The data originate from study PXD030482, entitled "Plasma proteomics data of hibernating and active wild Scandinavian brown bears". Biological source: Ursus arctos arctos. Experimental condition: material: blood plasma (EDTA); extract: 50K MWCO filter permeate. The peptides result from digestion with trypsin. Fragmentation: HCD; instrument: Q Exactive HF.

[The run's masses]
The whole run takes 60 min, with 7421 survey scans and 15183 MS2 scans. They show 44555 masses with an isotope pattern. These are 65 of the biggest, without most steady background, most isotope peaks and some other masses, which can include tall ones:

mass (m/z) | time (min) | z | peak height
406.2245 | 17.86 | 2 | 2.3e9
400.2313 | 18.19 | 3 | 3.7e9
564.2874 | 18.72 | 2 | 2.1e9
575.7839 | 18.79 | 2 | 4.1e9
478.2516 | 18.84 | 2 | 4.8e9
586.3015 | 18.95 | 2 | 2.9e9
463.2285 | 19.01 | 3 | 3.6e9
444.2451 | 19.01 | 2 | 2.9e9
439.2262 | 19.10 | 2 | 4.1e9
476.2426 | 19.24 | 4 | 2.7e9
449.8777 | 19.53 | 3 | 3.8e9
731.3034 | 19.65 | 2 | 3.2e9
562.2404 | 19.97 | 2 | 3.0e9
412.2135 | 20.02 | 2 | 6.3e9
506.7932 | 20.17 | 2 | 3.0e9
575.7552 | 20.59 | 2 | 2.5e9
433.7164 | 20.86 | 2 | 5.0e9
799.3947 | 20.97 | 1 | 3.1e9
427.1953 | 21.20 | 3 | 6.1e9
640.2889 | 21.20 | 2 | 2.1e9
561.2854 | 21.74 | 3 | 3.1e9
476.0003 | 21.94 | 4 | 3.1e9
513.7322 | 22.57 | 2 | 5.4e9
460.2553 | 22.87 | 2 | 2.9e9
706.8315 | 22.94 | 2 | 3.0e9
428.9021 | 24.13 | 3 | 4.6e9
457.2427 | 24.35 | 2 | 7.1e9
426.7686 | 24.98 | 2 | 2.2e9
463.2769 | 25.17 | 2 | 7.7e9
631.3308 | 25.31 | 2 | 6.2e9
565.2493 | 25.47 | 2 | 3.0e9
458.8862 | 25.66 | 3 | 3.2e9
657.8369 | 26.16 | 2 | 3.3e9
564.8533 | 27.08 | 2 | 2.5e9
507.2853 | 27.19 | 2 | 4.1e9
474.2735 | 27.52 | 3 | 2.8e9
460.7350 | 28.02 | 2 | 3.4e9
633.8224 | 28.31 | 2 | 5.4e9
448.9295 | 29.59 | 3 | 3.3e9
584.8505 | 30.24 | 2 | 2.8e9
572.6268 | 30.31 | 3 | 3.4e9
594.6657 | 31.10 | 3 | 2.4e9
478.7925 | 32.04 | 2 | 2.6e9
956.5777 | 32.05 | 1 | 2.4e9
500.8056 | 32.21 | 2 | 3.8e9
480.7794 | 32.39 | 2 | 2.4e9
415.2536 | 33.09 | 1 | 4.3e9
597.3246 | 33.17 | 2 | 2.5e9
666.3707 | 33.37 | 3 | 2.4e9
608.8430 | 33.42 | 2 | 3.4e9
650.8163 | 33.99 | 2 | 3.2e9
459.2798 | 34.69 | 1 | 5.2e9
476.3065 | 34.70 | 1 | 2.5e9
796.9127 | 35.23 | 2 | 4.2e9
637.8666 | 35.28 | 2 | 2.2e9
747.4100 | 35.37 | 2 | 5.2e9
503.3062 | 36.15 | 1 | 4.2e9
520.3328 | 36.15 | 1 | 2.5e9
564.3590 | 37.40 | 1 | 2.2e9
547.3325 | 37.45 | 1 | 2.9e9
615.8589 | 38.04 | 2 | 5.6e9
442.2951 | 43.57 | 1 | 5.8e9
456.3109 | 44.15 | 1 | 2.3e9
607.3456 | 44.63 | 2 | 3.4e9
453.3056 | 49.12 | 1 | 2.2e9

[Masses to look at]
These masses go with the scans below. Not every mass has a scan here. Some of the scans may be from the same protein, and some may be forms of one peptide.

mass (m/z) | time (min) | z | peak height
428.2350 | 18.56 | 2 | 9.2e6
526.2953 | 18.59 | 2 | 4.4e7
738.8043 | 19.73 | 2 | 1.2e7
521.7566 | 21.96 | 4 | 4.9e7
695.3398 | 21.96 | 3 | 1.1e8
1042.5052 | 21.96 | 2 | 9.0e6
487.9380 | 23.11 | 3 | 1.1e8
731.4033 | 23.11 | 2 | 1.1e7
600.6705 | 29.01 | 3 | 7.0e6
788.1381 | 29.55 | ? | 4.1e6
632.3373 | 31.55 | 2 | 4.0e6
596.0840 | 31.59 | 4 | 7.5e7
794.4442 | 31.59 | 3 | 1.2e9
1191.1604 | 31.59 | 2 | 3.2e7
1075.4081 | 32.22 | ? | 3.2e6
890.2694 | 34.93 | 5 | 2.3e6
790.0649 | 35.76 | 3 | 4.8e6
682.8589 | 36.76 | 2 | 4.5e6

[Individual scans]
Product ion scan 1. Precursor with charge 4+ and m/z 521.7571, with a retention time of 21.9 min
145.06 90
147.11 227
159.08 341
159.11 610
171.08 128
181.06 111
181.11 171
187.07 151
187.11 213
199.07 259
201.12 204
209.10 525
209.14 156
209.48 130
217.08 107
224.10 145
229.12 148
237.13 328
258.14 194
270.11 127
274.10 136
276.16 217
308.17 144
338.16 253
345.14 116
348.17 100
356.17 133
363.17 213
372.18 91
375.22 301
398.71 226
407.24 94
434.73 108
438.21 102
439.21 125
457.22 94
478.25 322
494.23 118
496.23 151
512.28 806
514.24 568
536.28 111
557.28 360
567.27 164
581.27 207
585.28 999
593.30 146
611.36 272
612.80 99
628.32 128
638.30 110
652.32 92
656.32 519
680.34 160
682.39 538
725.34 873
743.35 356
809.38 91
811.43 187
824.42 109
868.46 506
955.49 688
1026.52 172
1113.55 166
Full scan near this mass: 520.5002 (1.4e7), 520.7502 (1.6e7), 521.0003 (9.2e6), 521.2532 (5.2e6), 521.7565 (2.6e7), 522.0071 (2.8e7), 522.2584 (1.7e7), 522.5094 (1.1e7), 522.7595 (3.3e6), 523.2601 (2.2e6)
Candidate peptides:
- HAFTGAASVESASGEAVHVEK: 99%
From: Alpha-2-HS-glycoprotein (AHSG, A0A384D8Z2, Ursus maritimus)
Peak identities: {"int SG": 145.06, "y1": 147.11, "int TG": 159.08, "int SV-CO": 159.11, "a2": 181.11, "int GE": 187.07, "int SV": 187.11, "int ES-H2O": 199.07, "int VE-CO": 201.12, "b2": 209.10, "int VH-CO": 209.14, "int ES": 217.08, "int VE": 229.12, "int VH": 237.13, "y2-H2O": 258.14, "int SGE": 274.10, "y2": 276.16, "int AVH": 308.17, "b3-H2O": 338.16, "int ASGE": 345.14, "b3": 356.17, "b8-H2O(2+)": 363.17, "b8(2+)": 372.18, "y3": 375.22, "int AVHV": 407.24, "y8(2+)": 434.73, "b4-H2O": 439.21, "b4": 457.22, "y9(2+)": 478.25, "b5-H2O": 496.23, "y4": 512.28, "b5": 514.24, "y11(2+)": 557.28, "b6-H2O": 567.27, "b6": 585.28, "y5": 611.36, "y12-H2O(2+)": 612.80, "a7": 628.32, "b7-H2O": 638.30, "b7": 656.32, "y6": 682.39, "b8-H2O": 725.34, "b8": 743.35, "y7": 811.43, "y8": 868.46, "y9": 955.49, "y10": 1026.52, "y11": 1113.55}

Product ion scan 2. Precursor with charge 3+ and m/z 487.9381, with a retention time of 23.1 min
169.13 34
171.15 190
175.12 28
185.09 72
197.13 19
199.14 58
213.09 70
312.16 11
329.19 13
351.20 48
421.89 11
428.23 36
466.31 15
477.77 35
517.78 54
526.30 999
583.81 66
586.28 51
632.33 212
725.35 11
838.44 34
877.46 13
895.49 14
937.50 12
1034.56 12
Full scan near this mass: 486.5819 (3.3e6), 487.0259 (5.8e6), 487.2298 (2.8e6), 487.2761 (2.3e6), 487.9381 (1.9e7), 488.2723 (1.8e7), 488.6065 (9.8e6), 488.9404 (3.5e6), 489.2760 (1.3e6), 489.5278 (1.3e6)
Candidate peptides:
- VVPDPVLRPC[Carbamidomethyl]PGR: 99%
From: Alpha-2-HS-glycoprotein (AHSG, A0A384D8Z2, Ursus maritimus)
Peak identities: {"int VP-CO": 169.13, "a2": 171.15, "y1": 175.12, "int PD-CO": 185.09, "int VP": 197.13, "b2": 199.14, "int PD": 213.09, "y3-NH3": 312.16, "y3": 329.19, "y11(3+)": 421.89, "y7(2+)": 428.23, "int PVLR": 466.31, "y8(2+)": 477.77, "y9-NH3(2+)": 517.78, "y9(2+)": 526.30, "y10(2+)": 583.81, "y5": 586.28, "y11(2+)": 632.33, "y6-NH3": 725.35, "y7-NH3": 838.44, "y8-NH3": 937.50, "y9-NH3": 1034.56}

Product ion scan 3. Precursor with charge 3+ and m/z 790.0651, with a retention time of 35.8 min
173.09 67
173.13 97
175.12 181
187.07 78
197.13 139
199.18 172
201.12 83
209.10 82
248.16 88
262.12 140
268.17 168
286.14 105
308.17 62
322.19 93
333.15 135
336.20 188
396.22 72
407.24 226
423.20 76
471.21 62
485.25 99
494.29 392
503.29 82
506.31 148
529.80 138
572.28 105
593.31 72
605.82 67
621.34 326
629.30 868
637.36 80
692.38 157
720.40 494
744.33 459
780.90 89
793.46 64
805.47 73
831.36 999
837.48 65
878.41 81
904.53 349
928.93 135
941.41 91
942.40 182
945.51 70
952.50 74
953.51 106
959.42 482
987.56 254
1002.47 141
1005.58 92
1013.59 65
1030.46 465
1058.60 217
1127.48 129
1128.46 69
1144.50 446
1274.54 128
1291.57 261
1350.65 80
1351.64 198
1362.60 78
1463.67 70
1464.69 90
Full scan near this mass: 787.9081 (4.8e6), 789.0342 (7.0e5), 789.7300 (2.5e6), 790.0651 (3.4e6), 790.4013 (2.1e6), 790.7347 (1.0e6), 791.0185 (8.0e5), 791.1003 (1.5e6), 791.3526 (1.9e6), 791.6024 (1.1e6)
Candidate peptides:
- VVHAVDVALTAFNAQSN[Deamidated]GSYFR with an M+1 precursor: 90%
From: Alpha-2-HS-glycoprotein (AHSG, A0A384D8Z2, Ursus maritimus)
Peak identities: {"int TA": 173.09, "y1": 175.12, "int HA": 209.10, "int FN": 262.12, "int AVD": 286.14, "int VHA": 308.17, "y2": 322.19, "int AFN": 333.15, "b3": 336.20, "b8(2+)": 396.22, "b4": 407.24, "int HAVD": 423.20, "y8-H2O(2+)": 471.21, "y3": 485.25, "b10-H2O(2+)": 494.29, "b10(2+)": 503.29, "b5": 506.31, "b11-H2O(2+)": 529.80, "y4": 572.28, "b6": 621.34, "y5": 629.30, "b7": 720.40, "y6": 744.33, "y7": 831.36, "b9": 904.53, "y8-H2O": 941.41, "y8-NH3": 942.40, "y8": 959.42, "b10-H2O": 987.56, "b10": 1005.58, "y9": 1030.46, "b11-H2O": 1058.60, "y10-NH3": 1127.48, "y10": 1144.50, "y11-NH3": 1274.54, "y11": 1291.57, "y12": 1362.60}

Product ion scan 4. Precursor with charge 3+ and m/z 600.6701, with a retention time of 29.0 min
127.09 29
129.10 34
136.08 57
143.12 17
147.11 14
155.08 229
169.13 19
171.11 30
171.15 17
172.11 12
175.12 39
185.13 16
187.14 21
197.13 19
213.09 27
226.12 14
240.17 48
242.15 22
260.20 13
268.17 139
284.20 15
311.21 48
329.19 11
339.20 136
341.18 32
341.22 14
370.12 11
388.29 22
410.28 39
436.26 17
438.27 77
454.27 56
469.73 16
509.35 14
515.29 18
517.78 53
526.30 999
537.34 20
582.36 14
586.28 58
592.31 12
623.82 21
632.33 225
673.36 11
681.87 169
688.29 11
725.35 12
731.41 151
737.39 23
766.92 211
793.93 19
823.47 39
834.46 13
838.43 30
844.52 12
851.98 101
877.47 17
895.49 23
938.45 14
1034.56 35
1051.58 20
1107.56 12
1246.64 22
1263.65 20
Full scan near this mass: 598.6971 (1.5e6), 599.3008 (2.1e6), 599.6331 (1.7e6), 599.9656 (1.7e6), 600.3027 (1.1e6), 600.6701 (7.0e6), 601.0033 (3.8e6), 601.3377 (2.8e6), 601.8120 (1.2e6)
Relative to scan 2, this peptide measures about 338.20 Da heavier. Shared peaks include scan 2's y1, y3, y5, y9(2+) and y11(2+). Shifted by that mass: scan 2's b2 to 537.34 (b6 here).
Candidate peptides:
- PGIAVVPDPVLRPC[Carbamidomethyl]PGR: 99%
From: Alpha-2-HS-glycoprotein (AHSG, A0A384D8Z2, Ursus maritimus)
Peak identities: {"a2": 127.09, "int GI-CO": 143.12, "b2": 155.08, "int VP-CO": 169.13, "int GI": 171.11, "y1": 175.12, "int IA": 185.13, "int VP": 197.13, "int PD": 213.09, "a3": 240.17, "int GIA": 242.15, "b3": 268.17, "int IAV": 284.20, "a4": 311.21, "y3": 329.19, "b4": 339.20, "int GIAV": 341.22, "a5": 410.28, "b5": 438.27, "a6": 509.35, "y9-NH3(2+)": 517.78, "y9(2+)": 526.30, "b6": 537.34, "y5": 586.28, "y11-NH3(2+)": 623.82, "y11(2+)": 632.33, "y12-NH3(2+)": 673.36, "y12(2+)": 681.87, "y6-NH3": 725.35, "y13(2+)": 731.41, "y14(2+)": 766.92, "y15(2+)": 823.47, "y7-NH3": 838.43, "y16(2+)": 851.98, "y9-NH3": 1034.56, "y9": 1051.58, "y11-NH3": 1246.64, "y11": 1263.65}

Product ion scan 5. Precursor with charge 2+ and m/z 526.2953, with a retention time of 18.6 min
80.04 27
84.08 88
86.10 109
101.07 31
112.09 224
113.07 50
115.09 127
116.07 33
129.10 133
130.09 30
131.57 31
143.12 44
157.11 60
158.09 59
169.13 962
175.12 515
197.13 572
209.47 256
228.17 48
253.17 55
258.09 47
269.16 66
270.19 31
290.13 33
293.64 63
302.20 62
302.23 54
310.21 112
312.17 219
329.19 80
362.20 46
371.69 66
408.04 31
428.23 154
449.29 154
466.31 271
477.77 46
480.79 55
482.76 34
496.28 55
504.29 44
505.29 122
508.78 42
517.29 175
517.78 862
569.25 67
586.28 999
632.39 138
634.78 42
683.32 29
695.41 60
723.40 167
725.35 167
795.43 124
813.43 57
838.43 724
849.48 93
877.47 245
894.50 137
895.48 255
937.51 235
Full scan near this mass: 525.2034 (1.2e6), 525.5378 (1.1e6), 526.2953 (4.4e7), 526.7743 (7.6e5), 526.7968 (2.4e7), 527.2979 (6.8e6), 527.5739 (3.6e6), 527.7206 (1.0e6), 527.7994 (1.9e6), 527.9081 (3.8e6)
Compared with scan 2, this peptide measures about 410.22 Da lighter. Recurring here: that scan's y1, y3, y5, y7(2+) and y8(2+).
Candidate peptides:
- PVLRPC[Carbamidomethyl]PGR: 99%
From: Alpha-2-HS-glycoprotein (AHSG, A0A384D8Z2, Ursus maritimus)
Peak identities: {"Imm-L/I": 86.10, "Imm-R-NH3": 112.09, "y1-H2O": 157.11, "y1-NH3": 158.09, "a2": 169.13, "y1": 175.12, "b2": 197.13, "int PC[Carbamidomethyl]": 258.09, "int LR": 270.19, "y5(2+)": 293.64, "b3": 310.21, "y3-NH3": 312.17, "y3": 329.19, "b6(2+)": 362.20, "y6(2+)": 371.69, "y7(2+)": 428.23, "b4-NH3": 449.29, "b4": 466.31, "y8(2+)": 477.77, "prec-H2O(2+)": 517.29, "prec-NH3(2+)": 517.78, "y5-NH3": 569.25, "y5": 586.28, "b6": 723.40, "y6-NH3": 725.35, "y7-NH3": 838.43, "a8": 849.48, "b8": 877.47, "y8-NH3": 937.51}

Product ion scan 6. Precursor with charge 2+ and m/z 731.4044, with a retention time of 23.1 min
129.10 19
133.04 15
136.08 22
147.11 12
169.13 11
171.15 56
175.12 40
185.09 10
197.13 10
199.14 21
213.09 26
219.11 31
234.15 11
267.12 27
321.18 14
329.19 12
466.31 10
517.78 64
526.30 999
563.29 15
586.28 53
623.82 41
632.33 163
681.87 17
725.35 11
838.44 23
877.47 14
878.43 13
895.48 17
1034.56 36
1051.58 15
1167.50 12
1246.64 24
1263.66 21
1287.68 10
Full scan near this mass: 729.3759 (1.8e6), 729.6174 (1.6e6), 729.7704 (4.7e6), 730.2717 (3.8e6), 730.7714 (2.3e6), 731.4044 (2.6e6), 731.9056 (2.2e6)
The same neutral mass as scan 2, in a different charge state and at about the same time. Shared peaks include scan 2's b2, y1, y3, y5, y9(2+) and y11(2+).
Candidate peptides:
- VVPDPVLRPC[Carbamidomethyl]PGR: 99%
From: Alpha-2-HS-glycoprotein (AHSG, A0A384D8Z2, Ursus maritimus)
Peak identities: {"Imm-C(cam)": 133.04, "int VP-CO": 169.13, "a2": 171.15, "y1": 175.12, "int PD-CO": 185.09, "int VP": 197.13, "b2": 199.14, "int PD": 213.09, "y3": 329.19, "int PVLR": 466.31, "y9-NH3(2+)": 517.78, "y9(2+)": 526.30, "y5": 586.28, "y11-NH3(2+)": 623.82, "y11(2+)": 632.33, "y12(2+)": 681.87, "y6-NH3": 725.35, "y7-NH3": 838.44, "y9-NH3": 1034.56, "y9": 1051.58, "y11-NH3": 1246.64, "y11": 1263.66, "b12": 1287.68}

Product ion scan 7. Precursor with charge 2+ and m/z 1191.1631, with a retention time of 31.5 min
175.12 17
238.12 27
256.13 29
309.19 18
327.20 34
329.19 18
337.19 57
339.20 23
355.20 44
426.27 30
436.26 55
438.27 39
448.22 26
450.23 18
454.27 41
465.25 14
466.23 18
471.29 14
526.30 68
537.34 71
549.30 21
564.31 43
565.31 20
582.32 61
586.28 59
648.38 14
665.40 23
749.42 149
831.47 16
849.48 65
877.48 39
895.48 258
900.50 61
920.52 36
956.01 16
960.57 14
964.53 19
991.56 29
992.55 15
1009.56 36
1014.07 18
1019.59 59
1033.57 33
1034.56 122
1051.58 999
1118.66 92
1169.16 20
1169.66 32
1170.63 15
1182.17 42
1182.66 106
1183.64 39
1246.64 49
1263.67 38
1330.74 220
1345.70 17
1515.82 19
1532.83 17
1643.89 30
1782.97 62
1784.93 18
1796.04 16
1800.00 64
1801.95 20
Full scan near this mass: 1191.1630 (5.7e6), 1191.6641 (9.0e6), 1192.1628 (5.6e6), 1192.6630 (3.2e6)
Relative to scan 4, this peptide measures about 581.32 Da heavier. Recurring here: scan 4's y1, y3, y5, y9 and y11. Moved by the same mass: that scan's b3 to 849.48 (b9 here), b4 to 920.52 (b10 here), b5 to 1019.59 (b11 here), b6 to 1118.66 (b12 here).
Candidate peptides:
- GPTVVQPGIAVVPDPVLRPC[Carbamidomethyl]PGR: 99%
From: Alpha-2-HS-glycoprotein (AHSG, A0A384D8Z2, Ursus maritimus)
Peak identities: {"y1": 175.12, "b3-H2O": 238.12, "b3": 256.13, "a4": 327.20, "y3": 329.19, "b4-H2O": 337.19, "int PGIA": 339.20, "b4": 355.20, "a5": 426.27, "b5-H2O": 436.26, "int PGIAV": 438.27, "b5": 454.27, "int PGIAVV": 537.34, "b6-H2O": 564.31, "b6": 582.32, "y5": 586.28, "b9-H2O": 831.47, "b9": 849.48, "y17(2+)": 900.50, "b10": 920.52, "y18-NH3(2+)": 956.01, "y18(2+)": 964.53, "y19(2+)": 1014.07, "b11": 1019.59, "y9-NH3": 1034.56, "y9": 1051.58, "b12": 1118.66, "y11-NH3": 1246.64, "y11": 1263.67, "b14": 1330.74, "y12-NH3": 1345.70, "y14-NH3": 1515.82, "y14": 1532.83, "y17-NH3": 1782.97, "b18": 1796.04, "y17": 1800.00}

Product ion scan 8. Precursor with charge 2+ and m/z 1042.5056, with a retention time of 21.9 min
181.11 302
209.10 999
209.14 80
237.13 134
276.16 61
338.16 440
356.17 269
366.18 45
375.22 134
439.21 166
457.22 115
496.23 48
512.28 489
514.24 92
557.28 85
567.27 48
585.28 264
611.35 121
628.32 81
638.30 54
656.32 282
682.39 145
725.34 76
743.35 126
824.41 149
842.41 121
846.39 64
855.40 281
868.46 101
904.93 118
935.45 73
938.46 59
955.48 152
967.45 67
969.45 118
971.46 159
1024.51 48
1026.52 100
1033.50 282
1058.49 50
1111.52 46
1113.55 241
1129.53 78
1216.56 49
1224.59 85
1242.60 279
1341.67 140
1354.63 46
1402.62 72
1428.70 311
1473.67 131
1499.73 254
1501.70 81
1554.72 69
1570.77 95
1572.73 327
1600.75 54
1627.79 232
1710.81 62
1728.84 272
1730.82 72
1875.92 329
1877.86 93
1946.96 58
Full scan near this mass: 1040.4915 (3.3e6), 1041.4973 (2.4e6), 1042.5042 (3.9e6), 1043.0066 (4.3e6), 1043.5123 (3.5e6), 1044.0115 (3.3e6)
Same neutral mass as scan 1, in a different charge state and at about the same time. The peaks in common include that scan's y4, y5, y6, y8, y9, y10, y11 and y11(2+).
Candidate peptides:
- HAFTGAASVESASGEAVHVEK: 99%
From: Alpha-2-HS-glycoprotein (AHSG, A0A384D8Z2, Ursus maritimus)
Peak identities: {"a2": 181.11, "b2": 209.10, "int VH": 237.13, "y2": 276.16, "b3-H2O": 338.16, "b3": 356.17, "int HVE": 366.18, "y3": 375.22, "b4-H2O": 439.21, "b4": 457.22, "b5-H2O": 496.23, "y4": 512.28, "b5": 514.24, "y11(2+)": 557.28, "b6-H2O": 567.27, "b6": 585.28, "y5": 611.35, "a7": 628.32, "b7-H2O": 638.30, "b7": 656.32, "y6": 682.39, "b8-H2O": 725.34, "b8": 743.35, "b9-H2O": 824.41, "b9": 842.41, "b18-H2O(2+)": 846.39, "b18(2+)": 855.40, "y8": 868.46, "b19(2+)": 904.93, "y19(2+)": 938.46, "y9": 955.48, "b20(2+)": 969.45, "b10": 971.46, "y10": 1026.52, "prec-H2O(2+)": 1033.50, "b11": 1058.49, "b12-H2O": 1111.52, "y11": 1113.55, "b12": 1129.53, "b13": 1216.56, "y12-H2O": 1224.59, "y12": 1242.60, "y13": 1341.67, "b15": 1402.62, "y14": 1428.70, "b16": 1473.67, "y15": 1499.73, "b17-H2O": 1554.72, "y16": 1570.77, "b17": 1572.73, "y17": 1627.79, "y18": 1728.84, "y19": 1875.92, "y20": 1946.96}

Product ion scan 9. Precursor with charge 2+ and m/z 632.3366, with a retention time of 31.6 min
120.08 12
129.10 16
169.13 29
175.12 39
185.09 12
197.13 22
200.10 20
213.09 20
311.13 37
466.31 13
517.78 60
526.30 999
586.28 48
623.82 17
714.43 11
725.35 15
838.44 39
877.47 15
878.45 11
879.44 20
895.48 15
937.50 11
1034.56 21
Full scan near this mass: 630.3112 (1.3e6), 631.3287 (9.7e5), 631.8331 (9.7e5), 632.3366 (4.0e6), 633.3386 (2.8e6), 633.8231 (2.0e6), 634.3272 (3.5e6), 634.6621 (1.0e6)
Relative to scan 2, this peptide measures about 198.13 Da lighter. The peaks in common include scan 2's y1, y5 and y9(2+).
Candidate peptides:
- PDPVLRPC[Carbamidomethyl]PGR: 80%
- another sequence or form: 20%
From: Alpha-2-HS-glycoprotein (AHSG, A0A384D8Z2, Ursus maritimus), if the peptide is right
Peak identities: {"int PV-CO": 169.13, "y1": 175.12, "a2": 185.09, "int PV": 197.13, "b2": 213.09, "int PVLR": 466.31, "y9-NH3(2+)": 517.78, "y9(2+)": 526.30, "y5": 586.28, "prec-NH3(2+)": 623.82, "y6-NH3": 725.35, "y7-NH3": 838.44, "y8-NH3": 937.50, "y9-NH3": 1034.56}

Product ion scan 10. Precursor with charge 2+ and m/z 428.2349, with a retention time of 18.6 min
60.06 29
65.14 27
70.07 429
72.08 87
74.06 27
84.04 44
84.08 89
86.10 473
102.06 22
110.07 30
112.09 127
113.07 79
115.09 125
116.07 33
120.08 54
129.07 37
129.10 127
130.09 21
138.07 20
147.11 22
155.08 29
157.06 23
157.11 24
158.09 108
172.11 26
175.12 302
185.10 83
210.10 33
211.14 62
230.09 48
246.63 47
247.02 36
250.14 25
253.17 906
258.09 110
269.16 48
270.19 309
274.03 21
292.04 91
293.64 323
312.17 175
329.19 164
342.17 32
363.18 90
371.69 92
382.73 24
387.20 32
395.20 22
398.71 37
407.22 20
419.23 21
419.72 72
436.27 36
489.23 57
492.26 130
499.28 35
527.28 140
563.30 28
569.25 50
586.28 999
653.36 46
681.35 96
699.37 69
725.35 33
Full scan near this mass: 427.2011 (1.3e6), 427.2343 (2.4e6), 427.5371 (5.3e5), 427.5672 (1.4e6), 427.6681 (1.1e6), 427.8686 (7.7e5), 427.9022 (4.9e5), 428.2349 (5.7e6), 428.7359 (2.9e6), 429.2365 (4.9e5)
Compared with scan 5, the neutral mass is about 196.12 Da lighter. The two peak together, so the shorter may have broken off the longer in the ion source. Shared peaks include that scan's y1, y3, y5, y5(2+) and y6(2+). Shifted by that mass: scan 5's b4 to 270.19 (b2 here), b6 to 527.28 (b4 here), b8 to 681.35 (b6 here).
Candidate peptides:
- LRPC[Carbamidomethyl]PGR: 98%
From: Alpha-2-HS-glycoprotein (AHSG, A0A384D8Z2, Ursus maritimus)
Peak identities: {"Imm-P": 70.07, "Imm-L/I": 86.10, "Imm-R-NH3": 112.09, "int PG": 155.08, "y1-H2O": 157.11, "y1-NH3": 158.09, "y1": 175.12, "int PC[Carbamidomethyl]-CO": 230.09, "b2-NH3": 253.17, "int PC[Carbamidomethyl]": 258.09, "b2": 270.19, "y5(2+)": 293.64, "y3-NH3": 312.17, "y3": 329.19, "y6-NH3(2+)": 363.18, "y6(2+)": 371.69, "prec-H2O(2+)": 419.23, "prec-NH3(2+)": 419.72, "y4": 489.23, "a4": 499.28, "b4": 527.28, "y5-NH3": 569.25, "y5": 586.28, "a6": 653.36, "b6": 681.35, "y6-NH3": 725.35}

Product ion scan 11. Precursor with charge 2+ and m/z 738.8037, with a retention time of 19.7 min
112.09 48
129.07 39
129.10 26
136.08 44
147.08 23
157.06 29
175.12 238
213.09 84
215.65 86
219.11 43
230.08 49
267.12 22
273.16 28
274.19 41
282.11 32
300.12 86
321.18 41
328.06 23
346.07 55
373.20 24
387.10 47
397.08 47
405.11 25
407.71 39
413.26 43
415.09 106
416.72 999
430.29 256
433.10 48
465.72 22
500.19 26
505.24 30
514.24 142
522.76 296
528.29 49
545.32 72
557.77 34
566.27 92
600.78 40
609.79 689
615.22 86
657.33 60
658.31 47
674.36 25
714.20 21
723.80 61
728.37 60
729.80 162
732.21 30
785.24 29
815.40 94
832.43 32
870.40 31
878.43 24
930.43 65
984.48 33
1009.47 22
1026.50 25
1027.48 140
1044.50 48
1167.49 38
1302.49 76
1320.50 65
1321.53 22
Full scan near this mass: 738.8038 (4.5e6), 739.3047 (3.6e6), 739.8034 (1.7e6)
Candidate peptides:
- C[Pyro-carbamidomethyl]DSSPDSAEDVRR: 75%
- another sequence or form: 25%
From: Alpha-2-HS-glycoprotein (AHSG, A0A384D8Z2, Ursus maritimus), if the peptide is right
Peak identities: {"Imm-R-NH3": 112.09, "y1": 175.12, "int PD": 213.09, "int SPD-H2O": 282.11, "int SPD": 300.12, "b3-H2O": 328.06, "b3": 346.07, "y6(2+)": 373.20, "a4": 405.11, "y7-H2O(2+)": 407.71, "y3-NH3": 413.26, "b4-H2O": 415.09, "y7(2+)": 416.72, "y3": 430.29, "b4": 433.10, "y8-NH3(2+)": 465.72, "y9-NH3(2+)": 514.24, "y9(2+)": 522.76, "y4-NH3": 528.29, "y4": 545.32, "y10(2+)": 566.27, "y11-H2O(2+)": 600.78, "y11(2+)": 609.79, "int PDSAED": 615.22, "y5-NH3": 657.33, "y5": 674.36, "b7-H2O": 714.20, "y6-NH3": 728.37, "prec-H2O(2+)": 729.80, "b7": 732.21, "b8-H2O": 785.24, "y7-NH3": 815.40, "y7": 832.43, "y8-NH3": 930.43, "y9-H2O": 1026.50, "y9-NH3": 1027.48, "y9": 1044.50, "b12": 1302.49}

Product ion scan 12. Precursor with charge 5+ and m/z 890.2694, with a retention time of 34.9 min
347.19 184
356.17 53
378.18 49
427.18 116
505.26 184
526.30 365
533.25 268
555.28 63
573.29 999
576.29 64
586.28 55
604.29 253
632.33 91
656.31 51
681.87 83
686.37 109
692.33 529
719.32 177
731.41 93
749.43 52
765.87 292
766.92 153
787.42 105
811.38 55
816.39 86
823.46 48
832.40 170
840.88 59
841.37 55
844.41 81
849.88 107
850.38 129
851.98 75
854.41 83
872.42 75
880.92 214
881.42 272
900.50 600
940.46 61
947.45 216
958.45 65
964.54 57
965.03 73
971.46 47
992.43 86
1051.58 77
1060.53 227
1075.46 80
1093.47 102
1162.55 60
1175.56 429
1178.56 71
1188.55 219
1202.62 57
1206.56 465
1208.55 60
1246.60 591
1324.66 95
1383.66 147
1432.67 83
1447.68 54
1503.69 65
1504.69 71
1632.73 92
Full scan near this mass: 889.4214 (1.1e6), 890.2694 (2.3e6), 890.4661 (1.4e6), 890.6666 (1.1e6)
Candidate peptides: no reliable match

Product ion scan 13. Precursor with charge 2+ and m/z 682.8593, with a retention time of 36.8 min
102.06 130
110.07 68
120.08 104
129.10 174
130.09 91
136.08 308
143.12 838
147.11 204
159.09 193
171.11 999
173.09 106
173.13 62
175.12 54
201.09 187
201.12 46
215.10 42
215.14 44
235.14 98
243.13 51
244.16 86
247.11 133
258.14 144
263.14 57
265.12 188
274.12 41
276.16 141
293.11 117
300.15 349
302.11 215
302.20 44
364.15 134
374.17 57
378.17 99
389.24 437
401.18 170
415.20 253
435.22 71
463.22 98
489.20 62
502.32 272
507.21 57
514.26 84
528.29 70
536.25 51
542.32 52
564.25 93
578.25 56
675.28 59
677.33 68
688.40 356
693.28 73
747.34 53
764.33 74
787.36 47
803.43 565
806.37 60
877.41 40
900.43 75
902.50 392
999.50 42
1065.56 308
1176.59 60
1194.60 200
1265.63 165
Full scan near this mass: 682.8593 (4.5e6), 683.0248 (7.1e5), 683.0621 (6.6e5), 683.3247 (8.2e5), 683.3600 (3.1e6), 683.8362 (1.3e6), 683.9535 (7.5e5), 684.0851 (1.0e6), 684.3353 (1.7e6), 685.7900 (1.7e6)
Candidate peptides:
- VAEYVDWILEK: 99%
From: Plasma kallikrein (KLKB1, A0A452RK69, Ursus americanus)
Peak identities: {"Imm-E": 102.06, "y1-H2O": 129.10, "y1-NH3": 130.09, "Imm-Y": 136.08, "a2": 143.12, "y1": 147.11, "Imm-W": 159.09, "b2": 171.11, "int AE-CO": 173.09, "int AE": 201.09, "int VD": 215.10, "int LE-CO": 215.14, "int YV-CO": 235.14, "int LE": 243.13, "y2-H2O": 258.14, "int YV": 263.14, "int EY-CO": 265.12, "int DW-CO": 274.12, "y2": 276.16, "int EY": 293.11, "b3": 300.15, "int DW": 302.11, "int AEY": 364.15, "int YVD": 378.17, "y3": 389.24, "int VDW": 401.18, "int DWI": 415.20, "a4": 435.22, "b4": 463.22, "y4": 502.32, "int EYVD": 507.21, "int VDWI": 514.26, "int DWIL": 528.29, "int YVDW": 564.25, "y5": 688.40, "y6": 803.43, "y7": 902.50, "y8": 1065.56, "y9-H2O": 1176.59, "y9": 1194.60, "y10": 1265.63}

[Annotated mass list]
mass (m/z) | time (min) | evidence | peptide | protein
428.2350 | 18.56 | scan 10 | LRPC[Carbamidomethyl]PGR | AHSG
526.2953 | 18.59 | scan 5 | PVLRPC[Carbamidomethyl]PGR | AHSG
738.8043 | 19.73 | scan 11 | C[Pyro-carbamidomethyl]DSSPDSAEDVRR (uncertain) | AHSG, if the peptide is right
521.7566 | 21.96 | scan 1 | HAFTGAASVESASGEAVHVEK | AHSG
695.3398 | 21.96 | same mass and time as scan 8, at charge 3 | HAFTGAASVESASGEAVHVEK | AHSG
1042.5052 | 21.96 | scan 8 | HAFTGAASVESASGEAVHVEK | AHSG
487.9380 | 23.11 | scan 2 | VVPDPVLRPC[Carbamidomethyl]PGR | AHSG
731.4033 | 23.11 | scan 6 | VVPDPVLRPC[Carbamidomethyl]PGR | AHSG
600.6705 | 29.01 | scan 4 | PGIAVVPDPVLRPC[Carbamidomethyl]PGR | AHSG
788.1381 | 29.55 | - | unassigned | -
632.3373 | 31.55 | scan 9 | PDPVLRPC[Carbamidomethyl]PGR (uncertain) | AHSG, if the peptide is right
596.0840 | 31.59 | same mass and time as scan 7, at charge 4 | GPTVVQPGIAVVPDPVLRPC[Carbamidomethyl]PGR | AHSG
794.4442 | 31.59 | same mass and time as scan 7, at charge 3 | GPTVVQPGIAVVPDPVLRPC[Carbamidomethyl]PGR | AHSG
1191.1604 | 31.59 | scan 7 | GPTVVQPGIAVVPDPVLRPC[Carbamidomethyl]PGR | AHSG
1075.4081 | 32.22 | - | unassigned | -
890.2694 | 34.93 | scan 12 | unassigned | -
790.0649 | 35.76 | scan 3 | VVHAVDVALTAFNAQSN[Deamidated]GSYFR with an M+1 precursor | AHSG
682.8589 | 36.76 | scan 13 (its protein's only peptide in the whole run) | VAEYVDWILEK | KLKB1 (rests on one peptide)

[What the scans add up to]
- Scans 1, 2, 3, 4, 5, 6, 7, 8 and 10: 7 peptides of Alpha-2-HS-glycoprotein (AHSG, A0A384D8Z2, Ursus maritimus). These scans cover residues 160-181 and 315-358 of its 364 residues. Scans 9 and 11 may belong here too.